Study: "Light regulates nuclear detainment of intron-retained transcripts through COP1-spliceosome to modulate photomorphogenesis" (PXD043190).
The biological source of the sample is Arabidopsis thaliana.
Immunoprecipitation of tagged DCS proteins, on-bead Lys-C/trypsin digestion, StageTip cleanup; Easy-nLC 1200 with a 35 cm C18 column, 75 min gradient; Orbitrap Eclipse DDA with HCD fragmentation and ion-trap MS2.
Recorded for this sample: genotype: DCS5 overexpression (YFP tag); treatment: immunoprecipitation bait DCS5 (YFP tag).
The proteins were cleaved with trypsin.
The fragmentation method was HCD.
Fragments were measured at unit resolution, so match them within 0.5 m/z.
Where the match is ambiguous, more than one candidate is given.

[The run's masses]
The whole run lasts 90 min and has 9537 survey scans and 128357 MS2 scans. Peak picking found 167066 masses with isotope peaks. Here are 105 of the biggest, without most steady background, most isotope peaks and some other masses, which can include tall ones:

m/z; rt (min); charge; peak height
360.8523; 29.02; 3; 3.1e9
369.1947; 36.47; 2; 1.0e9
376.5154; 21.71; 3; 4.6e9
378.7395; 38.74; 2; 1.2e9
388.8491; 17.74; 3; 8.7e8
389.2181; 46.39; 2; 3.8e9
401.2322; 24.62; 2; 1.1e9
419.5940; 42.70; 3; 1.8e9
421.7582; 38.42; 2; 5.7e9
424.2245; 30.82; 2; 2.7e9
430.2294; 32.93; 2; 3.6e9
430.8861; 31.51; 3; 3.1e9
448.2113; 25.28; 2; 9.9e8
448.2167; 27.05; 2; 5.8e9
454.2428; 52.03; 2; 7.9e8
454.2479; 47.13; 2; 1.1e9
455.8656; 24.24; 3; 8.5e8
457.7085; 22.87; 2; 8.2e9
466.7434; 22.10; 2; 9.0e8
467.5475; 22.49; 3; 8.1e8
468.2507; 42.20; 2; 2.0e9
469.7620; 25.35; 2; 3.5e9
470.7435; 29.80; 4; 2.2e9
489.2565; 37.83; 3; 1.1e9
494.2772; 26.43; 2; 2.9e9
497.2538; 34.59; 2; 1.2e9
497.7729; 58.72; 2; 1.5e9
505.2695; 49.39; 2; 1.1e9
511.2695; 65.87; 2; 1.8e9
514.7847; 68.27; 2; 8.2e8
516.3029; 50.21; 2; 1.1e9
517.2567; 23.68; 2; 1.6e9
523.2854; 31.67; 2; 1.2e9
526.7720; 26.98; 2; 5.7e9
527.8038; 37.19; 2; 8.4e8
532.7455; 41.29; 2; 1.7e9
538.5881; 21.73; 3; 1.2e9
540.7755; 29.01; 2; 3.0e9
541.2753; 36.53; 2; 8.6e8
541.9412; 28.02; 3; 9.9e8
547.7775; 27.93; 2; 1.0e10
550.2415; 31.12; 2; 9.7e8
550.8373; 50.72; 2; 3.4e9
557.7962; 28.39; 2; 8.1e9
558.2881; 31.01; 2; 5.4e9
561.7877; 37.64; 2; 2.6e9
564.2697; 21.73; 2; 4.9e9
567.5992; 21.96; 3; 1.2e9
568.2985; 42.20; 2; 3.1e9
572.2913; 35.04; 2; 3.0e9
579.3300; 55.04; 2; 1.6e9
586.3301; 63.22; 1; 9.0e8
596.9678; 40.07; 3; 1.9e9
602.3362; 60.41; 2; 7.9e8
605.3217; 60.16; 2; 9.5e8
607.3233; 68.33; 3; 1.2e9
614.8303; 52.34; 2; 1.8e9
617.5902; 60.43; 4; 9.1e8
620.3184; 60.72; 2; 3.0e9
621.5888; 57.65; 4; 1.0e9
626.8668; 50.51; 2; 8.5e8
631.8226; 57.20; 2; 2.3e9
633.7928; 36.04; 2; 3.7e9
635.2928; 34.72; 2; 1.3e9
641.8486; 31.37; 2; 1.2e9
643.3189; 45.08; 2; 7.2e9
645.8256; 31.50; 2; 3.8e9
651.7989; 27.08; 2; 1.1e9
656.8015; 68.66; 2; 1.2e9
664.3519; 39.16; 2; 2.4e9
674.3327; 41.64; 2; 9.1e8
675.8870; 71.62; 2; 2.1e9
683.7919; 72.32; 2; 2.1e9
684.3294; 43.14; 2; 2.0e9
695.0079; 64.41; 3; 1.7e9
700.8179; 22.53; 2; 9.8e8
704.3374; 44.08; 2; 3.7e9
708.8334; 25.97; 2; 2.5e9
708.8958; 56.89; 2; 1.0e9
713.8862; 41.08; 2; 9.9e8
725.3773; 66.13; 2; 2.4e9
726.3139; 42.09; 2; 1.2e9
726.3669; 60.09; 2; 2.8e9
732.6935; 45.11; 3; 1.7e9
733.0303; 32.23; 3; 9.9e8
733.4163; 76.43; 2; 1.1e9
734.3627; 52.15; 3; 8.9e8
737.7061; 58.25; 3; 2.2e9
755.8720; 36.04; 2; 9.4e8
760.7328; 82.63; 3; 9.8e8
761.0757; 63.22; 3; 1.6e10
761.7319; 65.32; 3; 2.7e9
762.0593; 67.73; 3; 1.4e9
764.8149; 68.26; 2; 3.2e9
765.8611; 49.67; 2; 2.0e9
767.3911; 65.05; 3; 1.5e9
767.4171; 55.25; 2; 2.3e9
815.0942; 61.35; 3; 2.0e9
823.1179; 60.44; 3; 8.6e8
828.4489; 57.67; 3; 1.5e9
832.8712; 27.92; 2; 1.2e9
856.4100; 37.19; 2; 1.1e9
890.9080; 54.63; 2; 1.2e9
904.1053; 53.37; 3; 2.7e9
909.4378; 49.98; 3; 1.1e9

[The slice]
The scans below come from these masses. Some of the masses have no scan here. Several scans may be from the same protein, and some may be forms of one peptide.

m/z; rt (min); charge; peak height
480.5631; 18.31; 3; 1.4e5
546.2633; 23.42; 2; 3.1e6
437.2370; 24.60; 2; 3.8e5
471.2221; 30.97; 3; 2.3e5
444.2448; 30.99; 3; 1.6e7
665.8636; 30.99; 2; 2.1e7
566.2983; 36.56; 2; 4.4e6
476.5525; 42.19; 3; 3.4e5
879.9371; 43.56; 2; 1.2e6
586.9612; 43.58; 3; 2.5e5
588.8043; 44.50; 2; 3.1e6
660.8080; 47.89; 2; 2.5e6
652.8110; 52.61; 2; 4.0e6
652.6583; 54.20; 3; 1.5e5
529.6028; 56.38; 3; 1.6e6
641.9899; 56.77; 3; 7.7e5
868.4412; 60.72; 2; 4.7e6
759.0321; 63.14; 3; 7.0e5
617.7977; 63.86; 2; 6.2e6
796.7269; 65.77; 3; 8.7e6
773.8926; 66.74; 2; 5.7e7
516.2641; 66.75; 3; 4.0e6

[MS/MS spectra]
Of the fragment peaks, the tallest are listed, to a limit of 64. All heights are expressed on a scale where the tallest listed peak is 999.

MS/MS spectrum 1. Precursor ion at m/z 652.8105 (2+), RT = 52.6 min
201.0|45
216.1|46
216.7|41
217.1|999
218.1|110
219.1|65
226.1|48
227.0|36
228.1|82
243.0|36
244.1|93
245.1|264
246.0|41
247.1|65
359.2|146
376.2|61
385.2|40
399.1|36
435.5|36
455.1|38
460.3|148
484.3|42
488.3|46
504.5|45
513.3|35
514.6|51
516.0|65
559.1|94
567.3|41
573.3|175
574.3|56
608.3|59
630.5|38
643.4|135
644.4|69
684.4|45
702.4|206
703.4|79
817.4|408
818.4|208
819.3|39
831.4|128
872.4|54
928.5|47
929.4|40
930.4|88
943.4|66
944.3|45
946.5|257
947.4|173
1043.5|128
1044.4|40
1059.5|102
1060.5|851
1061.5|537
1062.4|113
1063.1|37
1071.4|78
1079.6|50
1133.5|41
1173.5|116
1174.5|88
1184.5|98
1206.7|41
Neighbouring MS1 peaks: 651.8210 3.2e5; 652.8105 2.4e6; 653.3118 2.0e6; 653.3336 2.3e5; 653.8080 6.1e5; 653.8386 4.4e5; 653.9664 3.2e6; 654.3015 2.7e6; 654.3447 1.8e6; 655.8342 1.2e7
Putative peptide: MLNEDELRDAV
Probability correct: 0.99
Other candidates: n/a
Ion assignments: y4 at 460.3, y5 at 573.3, y6 at 702.4, y7 at 817.4, y8 at 946.5, y9 at 1060.5, y10 at 1173.5, b2 at 245.1, b3 at 359.2, b4 at 488.3, y6-18 at 684.4, y8-18 at 928.5, y9-17 at 1043.5, b2-17 at 228.1, a2 at 217.1, y5 iso1 at 574.3, y6 iso1 at 703.4, y7 iso1 at 818.4, y8 iso1 at 947.4, y9-17 iso1 at 1044.4, y9 iso1 at 1061.5, y10 iso1 at 1174.5

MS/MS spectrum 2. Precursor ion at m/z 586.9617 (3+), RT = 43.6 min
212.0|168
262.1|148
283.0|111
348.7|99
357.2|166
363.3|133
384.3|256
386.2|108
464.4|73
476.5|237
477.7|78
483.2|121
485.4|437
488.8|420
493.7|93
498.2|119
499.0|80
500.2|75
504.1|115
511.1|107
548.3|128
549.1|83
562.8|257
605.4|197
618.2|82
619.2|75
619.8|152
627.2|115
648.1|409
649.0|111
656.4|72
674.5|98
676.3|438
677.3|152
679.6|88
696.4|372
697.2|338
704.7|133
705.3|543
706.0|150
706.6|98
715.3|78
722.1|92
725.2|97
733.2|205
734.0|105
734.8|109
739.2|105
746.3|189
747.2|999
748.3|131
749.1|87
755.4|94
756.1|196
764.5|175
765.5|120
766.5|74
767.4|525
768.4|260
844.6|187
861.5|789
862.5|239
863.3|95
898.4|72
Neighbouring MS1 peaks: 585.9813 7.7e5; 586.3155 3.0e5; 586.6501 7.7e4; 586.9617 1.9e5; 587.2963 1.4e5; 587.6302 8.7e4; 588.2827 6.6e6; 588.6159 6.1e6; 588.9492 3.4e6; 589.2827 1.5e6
Putative peptide: KQDLPNAMNAAEITDK
Probability correct: 0.99
Other candidates: n/a
Ion assignments: y2 at 262.1, y3 at 363.3, y5 at 605.4, y6 at 676.3, y7 at 747.2, y8 at 861.5, b4 at 485.4, b6 at 696.4, b6(2+) at 348.7, b7 at 767.4, b7(2+) at 384.3, b8 at 898.4, y6 iso1 at 677.3, y7 iso1 at 748.3, b7 iso1 at 768.4, y8 iso1 at 862.5

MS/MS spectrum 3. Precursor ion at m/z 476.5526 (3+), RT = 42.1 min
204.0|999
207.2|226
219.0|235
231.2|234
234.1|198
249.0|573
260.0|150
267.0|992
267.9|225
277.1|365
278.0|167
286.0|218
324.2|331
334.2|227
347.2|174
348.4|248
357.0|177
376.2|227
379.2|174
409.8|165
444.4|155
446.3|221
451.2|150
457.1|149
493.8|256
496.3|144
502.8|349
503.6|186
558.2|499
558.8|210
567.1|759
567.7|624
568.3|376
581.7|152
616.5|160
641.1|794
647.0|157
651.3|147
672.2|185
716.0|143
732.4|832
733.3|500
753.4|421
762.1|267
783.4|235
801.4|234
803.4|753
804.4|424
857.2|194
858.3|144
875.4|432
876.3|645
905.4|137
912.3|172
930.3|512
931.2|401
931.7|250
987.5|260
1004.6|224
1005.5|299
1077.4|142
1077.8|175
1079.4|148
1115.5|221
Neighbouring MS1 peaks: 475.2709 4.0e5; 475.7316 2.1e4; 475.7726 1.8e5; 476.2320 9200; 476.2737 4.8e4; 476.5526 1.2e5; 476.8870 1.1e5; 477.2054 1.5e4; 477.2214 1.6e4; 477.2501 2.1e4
Putative peptide: FFEELDRDGDGK
Probability correct: 0.99
Other candidates: n/a
Ion assignments: y2 at 204.0, y4 at 376.2, y6(2+) at 324.2, y7 at 762.1, y8 at 875.4, y9(2+) at 502.8, y10(2+) at 567.1, a2 at 267.0, y11(2+) or b11(2+) at 641.1

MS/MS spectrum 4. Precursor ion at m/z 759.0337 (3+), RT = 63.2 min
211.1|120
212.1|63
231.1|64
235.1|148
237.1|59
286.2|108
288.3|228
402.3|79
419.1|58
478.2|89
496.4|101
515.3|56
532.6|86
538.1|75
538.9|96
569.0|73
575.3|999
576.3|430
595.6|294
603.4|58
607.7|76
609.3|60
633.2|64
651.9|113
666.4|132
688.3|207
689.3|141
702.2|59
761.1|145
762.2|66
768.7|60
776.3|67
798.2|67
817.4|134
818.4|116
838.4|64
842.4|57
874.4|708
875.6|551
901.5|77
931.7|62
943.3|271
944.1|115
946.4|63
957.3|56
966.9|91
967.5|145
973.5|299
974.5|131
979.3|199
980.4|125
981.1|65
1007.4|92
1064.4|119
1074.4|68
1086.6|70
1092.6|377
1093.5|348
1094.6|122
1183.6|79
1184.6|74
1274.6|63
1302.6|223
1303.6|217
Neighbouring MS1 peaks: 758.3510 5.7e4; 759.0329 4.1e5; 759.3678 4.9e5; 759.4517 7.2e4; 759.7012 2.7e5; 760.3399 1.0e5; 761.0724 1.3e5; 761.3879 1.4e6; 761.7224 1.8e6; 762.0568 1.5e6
Putative peptide: DFQSDDRDLPLVGEIPSSER
Probability correct: 0.99
Other candidates: n/a
Ion assignments: y5 at 575.3, y5(2+) at 288.3, y6 at 688.3, y7 at 817.4, y8 at 874.4, y9 at 973.5, y10 at 1086.6, y11 at 1183.6, y18(2+) at 1007.4, b8 at 979.3, b9 at 1092.6, b10(2+) at 595.6, b11 at 1302.6, b11(2+) at 651.9, y2-18 at 286.2, b9-18 at 1074.4, a2 at 235.1, b4 or y4 at 478.2, y17(2+) or b17(2+) at 943.3, y5 iso1 at 576.3, y9 iso1 at 974.5, b8 iso1 at 980.4, y11 iso1 at 1184.6, b11 iso1 at 1303.6

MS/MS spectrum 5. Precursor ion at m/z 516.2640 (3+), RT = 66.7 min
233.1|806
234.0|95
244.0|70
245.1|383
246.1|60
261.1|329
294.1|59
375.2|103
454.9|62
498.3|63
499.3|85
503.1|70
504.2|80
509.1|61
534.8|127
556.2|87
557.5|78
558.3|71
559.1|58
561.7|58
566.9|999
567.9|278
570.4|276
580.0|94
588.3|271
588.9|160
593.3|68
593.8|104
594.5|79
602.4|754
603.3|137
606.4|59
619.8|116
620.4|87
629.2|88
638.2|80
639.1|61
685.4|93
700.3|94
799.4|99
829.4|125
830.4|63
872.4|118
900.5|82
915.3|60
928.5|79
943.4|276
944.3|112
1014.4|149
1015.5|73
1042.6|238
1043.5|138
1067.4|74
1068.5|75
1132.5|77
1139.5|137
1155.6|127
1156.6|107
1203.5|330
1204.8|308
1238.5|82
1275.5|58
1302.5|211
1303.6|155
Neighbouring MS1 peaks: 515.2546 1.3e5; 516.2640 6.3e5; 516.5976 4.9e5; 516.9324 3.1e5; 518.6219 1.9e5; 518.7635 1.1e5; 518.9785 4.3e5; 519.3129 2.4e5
Putative peptide: M(ox)LNEDELRDAVLL
Probability correct: 0.99
Other candidates: n/a
Ion assignments: y2 at 245.1, y7 at 799.4, y8 at 928.5, y12(2+) at 700.3, b2 at 261.1, b3 at 375.2, b4 at 504.2, b8(2+) at 509.1, b9 at 1132.5, b9(2+) at 566.9, b10 at 1203.5, b10(2+) at 602.4, b11 at 1302.5, b10-18(2+) at 593.3, a2 at 233.1, b11 iso1 at 1303.6

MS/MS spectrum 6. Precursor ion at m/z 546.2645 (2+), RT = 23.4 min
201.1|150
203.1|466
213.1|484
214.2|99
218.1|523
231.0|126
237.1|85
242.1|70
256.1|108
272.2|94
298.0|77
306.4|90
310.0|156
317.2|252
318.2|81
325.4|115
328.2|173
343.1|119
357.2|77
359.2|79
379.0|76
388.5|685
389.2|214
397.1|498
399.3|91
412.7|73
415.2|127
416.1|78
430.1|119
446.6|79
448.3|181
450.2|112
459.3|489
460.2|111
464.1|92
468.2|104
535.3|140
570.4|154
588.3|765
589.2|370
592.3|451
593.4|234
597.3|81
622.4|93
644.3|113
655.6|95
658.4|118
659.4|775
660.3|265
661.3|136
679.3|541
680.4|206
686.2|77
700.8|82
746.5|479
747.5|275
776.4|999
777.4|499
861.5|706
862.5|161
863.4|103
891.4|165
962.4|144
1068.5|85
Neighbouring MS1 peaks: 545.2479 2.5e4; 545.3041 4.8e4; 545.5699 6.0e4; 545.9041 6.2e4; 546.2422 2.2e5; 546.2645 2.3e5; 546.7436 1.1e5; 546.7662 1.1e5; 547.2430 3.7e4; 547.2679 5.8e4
Putative peptide: ETDSAEAAVAK
Probability correct: 0.99
Other candidates: n/a
Ion assignments: y2 at 218.1, y3 at 317.2, y4 at 388.5, y5 at 459.3, y6 at 588.3, y7 at 659.4, y8 at 746.5, y9 at 861.5, y10 at 962.4, b2 at 231.0, y2-17 at 201.1, y6-18 at 570.4, b2-18 at 213.1, b3-18 at 328.2, b4-18 at 415.2, b7-18 at 686.2, a2 at 203.1, y5 iso1 at 460.2, y6 iso1 at 589.2, y7 iso1 at 660.3, y8 iso1 at 747.5, y9 iso1 at 862.5

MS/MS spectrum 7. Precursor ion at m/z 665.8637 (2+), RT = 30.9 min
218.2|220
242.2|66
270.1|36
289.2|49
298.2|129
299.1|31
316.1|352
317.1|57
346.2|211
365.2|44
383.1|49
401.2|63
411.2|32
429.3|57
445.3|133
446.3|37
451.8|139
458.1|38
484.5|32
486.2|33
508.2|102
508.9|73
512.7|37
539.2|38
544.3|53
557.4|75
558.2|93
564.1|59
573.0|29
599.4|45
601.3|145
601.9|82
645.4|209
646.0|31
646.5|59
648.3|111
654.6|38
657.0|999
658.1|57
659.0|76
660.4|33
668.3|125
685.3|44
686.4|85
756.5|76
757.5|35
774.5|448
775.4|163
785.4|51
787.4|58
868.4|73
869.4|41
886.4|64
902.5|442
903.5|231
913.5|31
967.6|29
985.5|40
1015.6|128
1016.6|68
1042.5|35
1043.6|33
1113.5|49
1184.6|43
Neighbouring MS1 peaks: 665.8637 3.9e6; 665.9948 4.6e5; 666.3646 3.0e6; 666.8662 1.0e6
Putative peptide: EGEIKETVVGAAK
Probability correct: 0.99
Other candidates: n/a
Ion assignments: y2 at 218.2, y3 at 289.2, y4 at 346.2, y5 at 445.3, y6 at 544.3, y7 at 645.4, y8 at 774.5, y9 at 902.5, y9(2+) at 451.8, y10 at 1015.6, y10(2+) at 508.2, y11(2+) at 573.0, y12(2+) at 601.3, b3 at 316.1, b4 at 429.3, b5 at 557.4, b6 at 686.4, b7 at 787.4, b8 at 886.4, b9 at 985.5, b10 at 1042.5, b11 at 1113.5, b12 at 1184.6, y8-18 at 756.5, b3-18 at 298.2, b4-18 at 411.2, b6-18 at 668.3, b8-18 at 868.4, b9-18 at 967.6, a4 at 401.2, parent-18(2+) at 657.0, y5 iso1 at 446.3, y8 iso1 at 775.4, y9 iso1 at 903.5, y10 iso1 at 1016.6

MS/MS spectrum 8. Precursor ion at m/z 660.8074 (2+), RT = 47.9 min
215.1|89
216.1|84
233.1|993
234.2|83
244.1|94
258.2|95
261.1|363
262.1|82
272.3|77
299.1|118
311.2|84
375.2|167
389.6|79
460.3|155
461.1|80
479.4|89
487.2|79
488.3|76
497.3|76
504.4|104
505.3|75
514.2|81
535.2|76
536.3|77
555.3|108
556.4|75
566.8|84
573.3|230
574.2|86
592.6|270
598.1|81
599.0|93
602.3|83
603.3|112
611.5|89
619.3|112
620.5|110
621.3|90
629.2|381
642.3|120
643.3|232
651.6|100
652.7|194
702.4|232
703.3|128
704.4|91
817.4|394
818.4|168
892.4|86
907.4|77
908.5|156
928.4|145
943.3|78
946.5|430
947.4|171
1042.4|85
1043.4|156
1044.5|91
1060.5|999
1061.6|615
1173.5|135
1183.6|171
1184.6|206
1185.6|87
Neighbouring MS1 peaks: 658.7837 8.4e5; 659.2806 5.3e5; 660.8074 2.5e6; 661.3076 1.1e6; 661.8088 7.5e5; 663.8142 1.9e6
Against scan 1, this peptide measures about 15.99 Da heavier. Recurring here: that scan's y4, y5, y6, y7, y8, y9 and y10. Moved by the same mass: scan 1's b2 to 261.1, b3 to 375.2.
Putative peptide: M(ox)LNEDELRDAV
Probability correct: 0.99
Other candidates: n/a
Ion assignments: y4 at 460.3, y5 at 573.3, y6 at 702.4, y7 at 817.4, y8 at 946.5, y9 at 1060.5, y10 at 1173.5, b2 at 261.1, b3 at 375.2, b5 at 619.3, b9(2+) at 566.8, y9-17 at 1043.4, b4-17 at 487.2, a2 at 233.1, b5-17 or b10(2+) at 602.3, y5 iso1 at 574.2, y6 iso1 at 703.3, y7 iso1 at 818.4, y8 iso1 at 947.4, y9-17 iso1 at 1044.5, y9 iso1 at 1061.6

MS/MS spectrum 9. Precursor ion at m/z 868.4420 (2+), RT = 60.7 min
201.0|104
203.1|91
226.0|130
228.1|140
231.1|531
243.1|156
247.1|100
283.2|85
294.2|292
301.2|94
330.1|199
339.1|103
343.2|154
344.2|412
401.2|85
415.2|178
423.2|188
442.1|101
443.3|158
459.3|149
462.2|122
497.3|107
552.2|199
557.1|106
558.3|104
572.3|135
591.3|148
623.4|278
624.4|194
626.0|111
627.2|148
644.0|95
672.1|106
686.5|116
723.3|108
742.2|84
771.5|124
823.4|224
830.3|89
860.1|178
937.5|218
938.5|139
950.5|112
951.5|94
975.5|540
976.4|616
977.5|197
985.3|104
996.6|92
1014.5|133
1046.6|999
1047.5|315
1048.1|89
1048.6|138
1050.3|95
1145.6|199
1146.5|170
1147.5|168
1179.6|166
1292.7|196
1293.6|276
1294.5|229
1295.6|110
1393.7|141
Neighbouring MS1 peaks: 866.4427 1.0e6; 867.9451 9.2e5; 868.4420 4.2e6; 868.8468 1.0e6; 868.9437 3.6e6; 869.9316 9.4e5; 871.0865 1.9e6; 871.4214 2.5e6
Putative peptide: KVDVDELNTVAEEFK
Probability correct: 0.99
Other candidates: n/a
Ion assignments: y2 at 294.2, y3 at 423.2, y4 at 552.2, y5 at 623.4, y7 at 823.4, y8 at 937.5, y10 at 1179.6, y11 at 1294.5, y12 at 1393.7, b2 at 228.1, b3 at 343.2, b9 at 1014.5, y8 iso1 at 938.5

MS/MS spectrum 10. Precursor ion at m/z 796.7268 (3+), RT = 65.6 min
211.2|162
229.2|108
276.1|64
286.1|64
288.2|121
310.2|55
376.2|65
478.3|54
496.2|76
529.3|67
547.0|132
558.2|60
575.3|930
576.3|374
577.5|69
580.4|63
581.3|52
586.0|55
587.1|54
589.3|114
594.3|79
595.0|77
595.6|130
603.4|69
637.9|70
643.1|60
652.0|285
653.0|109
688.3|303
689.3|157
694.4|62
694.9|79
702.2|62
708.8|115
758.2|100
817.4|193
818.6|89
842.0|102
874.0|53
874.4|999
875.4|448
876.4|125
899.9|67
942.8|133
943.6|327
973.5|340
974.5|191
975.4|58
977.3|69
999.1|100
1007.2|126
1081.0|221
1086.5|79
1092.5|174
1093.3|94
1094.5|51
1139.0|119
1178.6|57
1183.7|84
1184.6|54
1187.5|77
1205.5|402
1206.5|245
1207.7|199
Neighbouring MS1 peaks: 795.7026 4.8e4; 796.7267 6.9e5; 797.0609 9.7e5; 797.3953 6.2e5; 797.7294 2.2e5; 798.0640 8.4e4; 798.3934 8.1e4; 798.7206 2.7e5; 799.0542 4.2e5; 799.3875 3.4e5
Compared with scan 4, the neutral mass is about 113.08 Da heavier. Shared peaks include that scan's y5(2+), y6, y7, y8, y9, y10, y11 and y18(2+). Shifted by that mass, divided by the ion's charge: scan 4's b8 to 1092.5 (b9 here), b9 to 1205.5 (b10 here), b10(2+) to 652.0 (b11(2+) here), b11(2+) to 708.8 (b12(2+) here).
Putative peptide: LDFQSDDRDLPLVGEIPSSER
Probability correct: 0.99
Other candidates: n/a
Ion assignments: y5 at 575.3, y5(2+) at 288.2, y6 at 688.3, y7 at 817.4, y8 at 874.4, y9 at 973.5, y10 at 1086.5, y11 at 1183.7, y17(2+) at 942.8, y18(2+) at 1007.2, y19(2+) at 1081.0, b2 at 229.2, b3 at 376.2, b8 at 977.3, b9 at 1092.5, b9(2+) at 547.0, b10 at 1205.5, b10(2+) at 603.4, b11(2+) at 652.0, b12(2+) at 708.8, b13(2+) at 758.2, y2-18 at 286.1, y5-17 at 558.2, b2-18 at 211.2, b10-18 at 1187.5, y15(2+) or b15-18(2+) at 842.0, y5 iso1 at 576.3, y8 iso1 at 875.4, y9 iso1 at 974.5, b9 iso1 at 1093.3, y11 iso1 at 1184.6, b10 iso1 at 1206.5

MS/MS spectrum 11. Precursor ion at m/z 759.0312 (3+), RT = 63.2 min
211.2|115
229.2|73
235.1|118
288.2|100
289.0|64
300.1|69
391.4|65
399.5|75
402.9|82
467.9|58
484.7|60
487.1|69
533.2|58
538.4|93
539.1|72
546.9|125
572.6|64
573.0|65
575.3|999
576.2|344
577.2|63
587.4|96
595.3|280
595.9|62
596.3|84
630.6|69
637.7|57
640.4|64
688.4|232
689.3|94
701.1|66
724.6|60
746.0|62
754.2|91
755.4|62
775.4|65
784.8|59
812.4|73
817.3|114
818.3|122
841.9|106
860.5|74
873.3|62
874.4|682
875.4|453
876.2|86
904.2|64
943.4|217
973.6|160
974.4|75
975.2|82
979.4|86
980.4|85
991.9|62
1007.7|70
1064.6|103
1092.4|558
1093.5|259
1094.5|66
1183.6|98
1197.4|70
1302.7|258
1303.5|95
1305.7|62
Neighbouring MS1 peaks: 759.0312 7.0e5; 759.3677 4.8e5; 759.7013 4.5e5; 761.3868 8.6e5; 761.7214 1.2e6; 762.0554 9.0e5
The same precursor as scan 4 and at about the same time. Shared peaks include scan 4's b11, y5, y5(2+), y6, y7, y8, y9 and y11.
Putative peptide: DFQSDDRDLPLVGEIPSSER
Probability correct: 0.99
Other candidates: n/a
Ion assignments: y5 at 575.3, y5(2+) at 288.2, y6 at 688.4, y7 at 817.3, y8 at 874.4, y9 at 973.6, y11 at 1183.6, b8 at 979.4, b9 at 1092.4, b9(2+) at 546.9, b10(2+) at 595.3, b11 at 1302.7, y14-18(2+) at 775.4, a2 at 235.1, y15(2+) or b15-18(2+) at 841.9, y17(2+) or b17(2+) at 943.4, y5 iso1 at 576.2, y6 iso1 at 689.3, y8 iso1 at 875.4, y9 iso1 at 974.4, b9 iso1 at 1093.5, b11 iso1 at 1303.5

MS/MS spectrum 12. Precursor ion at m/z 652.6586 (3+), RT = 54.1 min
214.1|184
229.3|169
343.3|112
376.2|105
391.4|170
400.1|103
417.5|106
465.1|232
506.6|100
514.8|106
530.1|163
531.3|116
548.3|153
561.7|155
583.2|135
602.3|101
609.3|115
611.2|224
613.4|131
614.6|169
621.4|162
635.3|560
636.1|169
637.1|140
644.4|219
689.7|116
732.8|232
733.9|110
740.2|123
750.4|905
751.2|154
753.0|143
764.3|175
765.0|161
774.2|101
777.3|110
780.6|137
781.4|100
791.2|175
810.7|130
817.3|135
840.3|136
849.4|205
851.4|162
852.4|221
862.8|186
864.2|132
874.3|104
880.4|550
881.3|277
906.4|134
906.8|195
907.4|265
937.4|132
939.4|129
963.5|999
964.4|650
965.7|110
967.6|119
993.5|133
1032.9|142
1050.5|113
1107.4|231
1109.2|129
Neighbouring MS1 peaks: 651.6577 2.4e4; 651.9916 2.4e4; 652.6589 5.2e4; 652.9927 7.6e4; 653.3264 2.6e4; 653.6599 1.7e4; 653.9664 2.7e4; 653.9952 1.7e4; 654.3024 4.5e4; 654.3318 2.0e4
Putative peptide: FNHPDPTAIGGVDSPLYR
Probability correct: 0.99
Other candidates: n/a
Ion assignments: y4 at 548.3, y5 at 635.3, y6 at 750.4, y7 at 849.4, y8 at 906.4, y9 at 963.5, b5 at 611.2, b8 at 880.4, b9 at 993.5, b10 at 1050.5, a5 at 583.2, y5 iso1 at 636.1, b8 iso1 at 881.3, y9 iso1 at 964.4

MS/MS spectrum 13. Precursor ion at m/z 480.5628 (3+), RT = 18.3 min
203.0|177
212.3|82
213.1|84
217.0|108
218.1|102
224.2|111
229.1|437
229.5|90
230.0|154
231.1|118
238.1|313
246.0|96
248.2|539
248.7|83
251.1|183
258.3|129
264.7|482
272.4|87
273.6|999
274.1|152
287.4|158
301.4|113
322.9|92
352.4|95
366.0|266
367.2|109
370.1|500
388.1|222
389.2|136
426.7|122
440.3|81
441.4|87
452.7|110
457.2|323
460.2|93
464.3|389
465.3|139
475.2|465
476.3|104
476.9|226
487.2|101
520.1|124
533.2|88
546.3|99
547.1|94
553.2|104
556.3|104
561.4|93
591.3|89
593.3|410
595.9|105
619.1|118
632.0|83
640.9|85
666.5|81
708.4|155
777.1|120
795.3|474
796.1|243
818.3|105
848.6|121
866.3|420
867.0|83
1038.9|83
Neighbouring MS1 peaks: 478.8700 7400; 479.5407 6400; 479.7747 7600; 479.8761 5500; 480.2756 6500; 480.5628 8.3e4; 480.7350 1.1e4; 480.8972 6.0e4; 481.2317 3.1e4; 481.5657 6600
Putative peptide: HLHSVASDETDTK
Probability correct: 0.99
Other candidates: n/a
Ion assignments: y2 at 248.2, y4 at 464.3, y5 at 593.3, y6 at 708.4, y7 at 795.3, y8 at 866.3, b2 at 251.1, b3 at 388.1, b4 at 475.2, b4(2+) at 238.1, b3-18 at 370.1, b4-18 at 457.2, b5-18 at 556.3, a5 at 546.3, y4 iso1 at 465.3, b4 iso1 at 476.3, y7 iso1 at 796.1

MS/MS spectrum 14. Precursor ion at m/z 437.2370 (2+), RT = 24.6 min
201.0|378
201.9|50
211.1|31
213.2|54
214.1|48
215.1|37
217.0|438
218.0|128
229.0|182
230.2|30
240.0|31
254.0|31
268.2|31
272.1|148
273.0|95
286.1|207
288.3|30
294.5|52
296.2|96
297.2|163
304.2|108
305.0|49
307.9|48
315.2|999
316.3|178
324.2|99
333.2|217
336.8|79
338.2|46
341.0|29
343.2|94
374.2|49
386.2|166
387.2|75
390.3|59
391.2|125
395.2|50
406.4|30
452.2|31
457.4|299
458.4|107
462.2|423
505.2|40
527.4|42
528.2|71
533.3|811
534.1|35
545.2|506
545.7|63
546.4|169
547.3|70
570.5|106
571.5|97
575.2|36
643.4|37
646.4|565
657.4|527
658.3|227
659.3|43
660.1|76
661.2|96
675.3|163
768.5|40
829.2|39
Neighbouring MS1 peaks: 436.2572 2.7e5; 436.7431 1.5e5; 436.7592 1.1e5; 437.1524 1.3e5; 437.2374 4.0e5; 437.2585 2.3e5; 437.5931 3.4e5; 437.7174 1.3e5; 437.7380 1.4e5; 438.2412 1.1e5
Putative peptide: SESIAAPAK
Probability correct: 0.95
Other candidates: n/a
Ion assignments: y3 at 315.2, y4 at 386.2, y5 at 457.4, y6 at 570.5, y7 at 657.4, b2 at 217.0, b3 at 304.2, y3-18 at 297.2, y8-18 at 768.5, b3-18 at 286.1, y5 iso1 at 458.4, y7 iso1 at 658.3

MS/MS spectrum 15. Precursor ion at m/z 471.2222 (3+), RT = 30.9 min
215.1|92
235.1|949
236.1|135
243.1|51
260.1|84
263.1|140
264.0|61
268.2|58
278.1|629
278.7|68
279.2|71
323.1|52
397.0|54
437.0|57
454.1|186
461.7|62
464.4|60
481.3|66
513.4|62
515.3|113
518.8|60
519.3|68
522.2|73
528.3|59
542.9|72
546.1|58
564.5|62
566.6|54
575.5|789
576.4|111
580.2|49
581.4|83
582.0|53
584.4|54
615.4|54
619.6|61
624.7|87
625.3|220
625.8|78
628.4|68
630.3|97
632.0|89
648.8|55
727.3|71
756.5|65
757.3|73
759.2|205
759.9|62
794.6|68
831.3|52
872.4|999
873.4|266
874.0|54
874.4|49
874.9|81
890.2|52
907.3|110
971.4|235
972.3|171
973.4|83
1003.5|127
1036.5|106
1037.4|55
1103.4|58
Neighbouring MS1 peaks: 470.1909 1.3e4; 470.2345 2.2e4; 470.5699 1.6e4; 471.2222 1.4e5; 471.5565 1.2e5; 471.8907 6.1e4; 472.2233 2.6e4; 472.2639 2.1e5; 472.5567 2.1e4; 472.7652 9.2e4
Putative peptide: YVLENRDEDMK
Probability correct: 0.99
Other candidates: n/a
Ion assignments: y2 at 278.1, y4 at 522.2, y7 at 907.3, y7(2+) at 454.1, y8 at 1036.5, y8(2+) at 518.8, y9(2+) at 575.5, b2 at 263.1, y2-18 at 260.1, b6-18 at 757.3, b7-18 at 872.4, a2 at 235.1, b7-18 iso1 at 873.4, y8 iso1 at 1037.4

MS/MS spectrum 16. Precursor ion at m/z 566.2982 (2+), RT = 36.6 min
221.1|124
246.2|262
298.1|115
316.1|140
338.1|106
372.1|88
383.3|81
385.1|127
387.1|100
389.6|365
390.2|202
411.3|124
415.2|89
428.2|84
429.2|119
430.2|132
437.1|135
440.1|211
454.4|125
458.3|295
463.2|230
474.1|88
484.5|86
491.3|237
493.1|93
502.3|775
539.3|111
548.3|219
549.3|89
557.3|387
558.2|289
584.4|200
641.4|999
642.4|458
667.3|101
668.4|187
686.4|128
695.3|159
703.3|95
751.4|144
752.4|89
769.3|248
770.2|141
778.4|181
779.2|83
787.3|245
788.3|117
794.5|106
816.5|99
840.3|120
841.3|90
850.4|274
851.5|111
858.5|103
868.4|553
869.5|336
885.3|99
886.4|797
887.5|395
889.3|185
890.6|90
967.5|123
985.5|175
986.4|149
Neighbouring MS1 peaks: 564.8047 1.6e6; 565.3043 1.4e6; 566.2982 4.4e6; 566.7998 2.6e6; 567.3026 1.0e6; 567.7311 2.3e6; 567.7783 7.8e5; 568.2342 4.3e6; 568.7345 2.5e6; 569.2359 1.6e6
Relative to scan 7, this peptide measures about 199.13 Da lighter. The peaks in common include scan 7's b3, b4, b7, b8 and b9. Moved by the same mass: scan 7's y5 to 246.2 (y3 here), y9 to 703.3 (y7 here), y10 to 816.5 (y8 here).
Putative peptide: EGEIKETVVGA
Probability correct: 0.99
Other candidates: n/a
Ion assignments: y3 at 246.2, y7 at 703.3, y8 at 816.5, y10(2+) at 502.3, b3 at 316.1, b4 at 429.2, b7 at 787.3, b8 at 886.4, b9 at 985.5, y5-18 at 428.2, b3-18 at 298.1, b5-18 at 539.3, b7-18 at 769.3, b8-18 at 868.4, b9-18 at 967.5, b6 or y7-17 at 686.4, b7-18 iso1 at 770.2, b7 iso1 at 788.3, b8-18 iso1 at 869.5, b8 iso1 at 887.5

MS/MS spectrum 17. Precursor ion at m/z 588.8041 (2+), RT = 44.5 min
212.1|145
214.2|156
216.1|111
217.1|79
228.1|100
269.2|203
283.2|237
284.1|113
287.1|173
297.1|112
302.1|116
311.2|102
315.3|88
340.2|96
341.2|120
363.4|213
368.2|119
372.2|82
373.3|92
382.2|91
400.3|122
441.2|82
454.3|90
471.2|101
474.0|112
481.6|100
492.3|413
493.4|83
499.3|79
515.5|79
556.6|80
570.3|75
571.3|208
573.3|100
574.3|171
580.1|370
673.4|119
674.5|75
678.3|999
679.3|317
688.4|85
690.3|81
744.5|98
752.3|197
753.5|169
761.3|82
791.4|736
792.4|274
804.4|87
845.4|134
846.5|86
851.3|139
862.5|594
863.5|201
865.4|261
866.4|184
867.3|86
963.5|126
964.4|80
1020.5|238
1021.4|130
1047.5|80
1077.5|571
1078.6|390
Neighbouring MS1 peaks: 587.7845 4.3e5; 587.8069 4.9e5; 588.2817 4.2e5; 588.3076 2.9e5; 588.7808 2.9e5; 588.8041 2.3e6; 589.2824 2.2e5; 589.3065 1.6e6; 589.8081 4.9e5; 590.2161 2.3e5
Putative peptide: VGGTALWESTR
Probability correct: 0.99
Other candidates: n/a
Ion assignments: y3 at 363.4, y4 at 492.3, y5 at 678.3, y6 at 791.4, y7 at 862.5, y8 at 963.5, y9 at 1020.5, y10 at 1077.5, b3 at 214.2, b4 at 315.3, b6 at 499.3, y7-17 at 845.4, b4-18 at 297.1, b5-18 at 368.2, a4 at 287.1, parent-18(2+) at 580.1, y4 iso1 at 493.4, y5 iso1 at 679.3, y6 iso1 at 792.4, y7-17 iso1 at 846.5, y7 iso1 at 863.5, y8 iso1 at 964.4, y9 iso1 at 1021.4, y10 iso1 at 1078.6

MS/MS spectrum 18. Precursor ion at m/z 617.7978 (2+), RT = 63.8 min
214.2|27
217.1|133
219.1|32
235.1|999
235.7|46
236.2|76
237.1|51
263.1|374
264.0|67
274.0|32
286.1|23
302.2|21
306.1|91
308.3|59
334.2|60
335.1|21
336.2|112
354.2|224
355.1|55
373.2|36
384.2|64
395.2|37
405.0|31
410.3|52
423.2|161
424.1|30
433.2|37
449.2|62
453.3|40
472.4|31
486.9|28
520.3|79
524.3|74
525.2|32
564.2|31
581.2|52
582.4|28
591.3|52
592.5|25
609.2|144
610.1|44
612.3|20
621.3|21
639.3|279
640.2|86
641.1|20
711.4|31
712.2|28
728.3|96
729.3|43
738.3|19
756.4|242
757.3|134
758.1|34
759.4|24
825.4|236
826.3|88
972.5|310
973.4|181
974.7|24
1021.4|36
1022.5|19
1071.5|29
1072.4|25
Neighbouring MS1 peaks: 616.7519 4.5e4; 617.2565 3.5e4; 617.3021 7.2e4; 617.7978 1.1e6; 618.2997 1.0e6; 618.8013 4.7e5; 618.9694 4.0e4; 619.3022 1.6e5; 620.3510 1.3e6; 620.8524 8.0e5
Putative peptide: YVFWDAVHPT
Probability correct: 0.99
Other candidates: n/a
Ion assignments: y2 at 217.1, y3 at 354.2, y4 at 453.3, y5 at 524.3, y6 at 639.3, y7 at 825.4, y8 at 972.5, y9 at 1071.5, b2 at 263.1, b3 at 410.3, b5 at 711.4, y3-18 at 336.2, y6-18 at 621.3, a2 at 235.1, y3 iso1 at 355.1, y5 iso1 at 525.2, y6 iso1 at 640.2, y7 iso1 at 826.3, y8 iso1 at 973.4, y9 iso1 at 1072.4

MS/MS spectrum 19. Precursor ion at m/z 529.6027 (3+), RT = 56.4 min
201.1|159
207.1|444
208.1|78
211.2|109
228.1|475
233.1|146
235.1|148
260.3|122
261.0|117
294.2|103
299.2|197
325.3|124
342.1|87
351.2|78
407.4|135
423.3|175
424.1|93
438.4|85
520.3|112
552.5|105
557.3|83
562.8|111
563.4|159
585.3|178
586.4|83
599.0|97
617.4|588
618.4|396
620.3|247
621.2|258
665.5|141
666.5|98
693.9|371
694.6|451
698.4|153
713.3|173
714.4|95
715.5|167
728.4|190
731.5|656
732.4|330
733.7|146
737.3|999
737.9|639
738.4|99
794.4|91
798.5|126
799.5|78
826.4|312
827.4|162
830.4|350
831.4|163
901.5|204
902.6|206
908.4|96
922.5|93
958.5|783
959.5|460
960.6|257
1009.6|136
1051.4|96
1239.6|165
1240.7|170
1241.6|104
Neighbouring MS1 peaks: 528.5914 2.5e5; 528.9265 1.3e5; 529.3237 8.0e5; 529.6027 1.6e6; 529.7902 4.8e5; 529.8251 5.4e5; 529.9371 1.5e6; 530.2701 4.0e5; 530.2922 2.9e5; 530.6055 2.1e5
Putative peptide: ISFDDTDKLEYLK
Probability correct: 0.99
Other candidates: n/a
Ion assignments: y2 at 260.3, y3 at 423.3, y4 at 552.5, y5 at 665.5, y7 at 908.4, y8 at 1009.6, y9(2+) at 562.8, y10 at 1239.6, y10(2+) at 620.3, y11(2+) at 693.9, y12(2+) at 737.3, b2 at 201.1, b7 at 794.4, b8 at 922.5

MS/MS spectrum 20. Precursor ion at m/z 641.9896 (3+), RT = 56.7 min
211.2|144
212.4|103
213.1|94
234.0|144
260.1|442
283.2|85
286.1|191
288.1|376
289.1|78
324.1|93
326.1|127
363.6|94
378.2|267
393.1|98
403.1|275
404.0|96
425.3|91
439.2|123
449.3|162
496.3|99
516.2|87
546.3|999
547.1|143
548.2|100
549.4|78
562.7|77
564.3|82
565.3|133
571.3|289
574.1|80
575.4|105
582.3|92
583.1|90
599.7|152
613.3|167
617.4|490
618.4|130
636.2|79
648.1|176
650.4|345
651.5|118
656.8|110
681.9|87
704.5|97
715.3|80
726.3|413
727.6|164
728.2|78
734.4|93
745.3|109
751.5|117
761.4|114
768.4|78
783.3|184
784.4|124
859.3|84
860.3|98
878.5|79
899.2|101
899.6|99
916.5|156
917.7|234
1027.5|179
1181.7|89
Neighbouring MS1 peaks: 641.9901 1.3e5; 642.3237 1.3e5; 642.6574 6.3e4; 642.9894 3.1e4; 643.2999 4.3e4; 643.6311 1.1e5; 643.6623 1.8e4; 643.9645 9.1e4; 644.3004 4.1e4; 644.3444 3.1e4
Putative peptide: TWDPLLGPQGNQAPAGSSK
Probability correct: 0.99
Other candidates: n/a
Ion assignments: y2 at 234.0, y4 at 378.2, y5 at 449.3, y6 at 546.3, y7 at 617.4, y8 at 745.3, y9 at 859.3, y10 at 916.5, y12(2+) at 571.3, y13(2+) at 599.7, y14(2+) at 656.8, y16(2+) at 761.4, b2 at 288.1, b3 at 403.1, b5 at 613.3, b6 at 726.3, b7 at 783.3, a2 at 260.1, parent-18(3+) at 636.2, b3 iso1 at 404.0, y6 iso1 at 547.1, y7 iso1 at 618.4

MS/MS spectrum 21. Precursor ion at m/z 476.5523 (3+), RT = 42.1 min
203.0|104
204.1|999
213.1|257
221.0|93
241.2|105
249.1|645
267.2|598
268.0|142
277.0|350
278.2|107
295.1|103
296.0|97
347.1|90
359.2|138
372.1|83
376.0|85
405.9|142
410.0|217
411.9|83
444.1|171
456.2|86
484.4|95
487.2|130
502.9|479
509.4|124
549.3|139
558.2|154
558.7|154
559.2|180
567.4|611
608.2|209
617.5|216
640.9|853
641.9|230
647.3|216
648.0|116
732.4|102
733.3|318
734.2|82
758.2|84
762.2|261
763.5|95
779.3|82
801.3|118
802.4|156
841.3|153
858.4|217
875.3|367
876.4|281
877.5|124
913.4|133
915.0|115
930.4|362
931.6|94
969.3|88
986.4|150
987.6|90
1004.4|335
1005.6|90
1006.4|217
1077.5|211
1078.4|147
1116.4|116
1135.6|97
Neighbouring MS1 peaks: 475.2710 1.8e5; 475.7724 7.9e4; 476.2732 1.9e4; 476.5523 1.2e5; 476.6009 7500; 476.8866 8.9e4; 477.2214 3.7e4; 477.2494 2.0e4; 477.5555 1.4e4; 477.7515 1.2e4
The same precursor as scan 3 and at about the same time. The peaks in common include that scan's y2, y4, y7, y8, y9(2+) and y10(2+).
Putative peptide: FFEELDRDGDGK
Probability correct: 0.99
Other candidates: n/a
Ion assignments: y2 at 204.1, y4 at 376.0, y6 at 647.3, y7 at 762.2, y8 at 875.3, y9 at 1004.4, y9(2+) at 502.9, y10(2+) at 567.4, y11(2+) at 640.9, b2 at 295.1, y4-17 at 359.2, a2 at 267.2, b2-18 or b4(2+) at 277.0, y9 iso1 at 1005.6

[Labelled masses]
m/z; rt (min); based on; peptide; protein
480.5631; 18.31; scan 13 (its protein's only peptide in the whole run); HLHSVASDETDTK; SNL6 (rests on one peptide)
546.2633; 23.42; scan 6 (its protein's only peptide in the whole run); ETDSAEAAVAK; SEC16B (rests on one peptide)
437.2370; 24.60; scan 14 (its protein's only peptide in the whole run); SESIAAPAK; folate gamma-glutamyl hydrolase (A0A7G2E3Y8) (rests on one peptide)
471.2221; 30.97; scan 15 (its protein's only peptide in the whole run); YVLENRDEDMK; SYNC2 (rests on one peptide)
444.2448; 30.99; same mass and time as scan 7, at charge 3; EGEIKETVVGAAK; TRX3
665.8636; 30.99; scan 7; EGEIKETVVGAAK; TRX3
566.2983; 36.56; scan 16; EGEIKETVVGA; TRX3
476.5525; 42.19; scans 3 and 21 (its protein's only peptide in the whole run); FFEELDRDGDGK; Putative mitochondrial carrier protein (Q9SJ70) (rests on one peptide)
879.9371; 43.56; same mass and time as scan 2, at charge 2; KQDLPNAMNAAEITDK; ARF1 (or a close relative)
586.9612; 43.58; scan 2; KQDLPNAMNAAEITDK; ARF1 (or a close relative)
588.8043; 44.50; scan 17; VGGTALWESTR; SEC31B
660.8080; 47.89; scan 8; M(ox)LNEDELRDAV; ARF1 (or a close relative)
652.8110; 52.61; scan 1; MLNEDELRDAV; ARF1 (or a close relative)
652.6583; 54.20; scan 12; FNHPDPTAIGGVDSPLYR; At5g63260
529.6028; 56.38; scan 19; ISFDDTDKLEYLK; CYP71B26 (or a close relative)
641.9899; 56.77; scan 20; TWDPLLGPQGNQAPAGSSK; TOM2AH2
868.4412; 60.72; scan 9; KVDVDELNTVAEEFK; TRX3
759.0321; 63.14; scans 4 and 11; DFQSDDRDLPLVGEIPSSER; SEC31B
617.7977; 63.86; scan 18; YVFWDAVHPT; At5g45950
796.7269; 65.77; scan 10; LDFQSDDRDLPLVGEIPSSER; SEC31B
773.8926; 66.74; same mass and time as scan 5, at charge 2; M(ox)LNEDELRDAVLL; ARF1 (or a close relative)
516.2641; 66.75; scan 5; M(ox)LNEDELRDAVLL; ARF1 (or a close relative)

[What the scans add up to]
- Scans 1, 2, 5 and 8: 3 peptides of ADP-ribosylation factor 1 (ARF1, P36397). These scans cover residues 110-122 and 127-142 of its 181 residues. Each could also come from a close relative.
- Scans 4, 10, 11 and 17: 3 peptides of Protein transport protein SEC31 homolog B (SEC31B, Q8L611). These scans cover residues 46-66 and 599-609 of its 1104 residues.
- Scans 7, 9 and 16: 3 peptides of Thioredoxin H3 (TRX3, Q42403). These scans cover residues 63-77 and 89-101 of its 118 residues.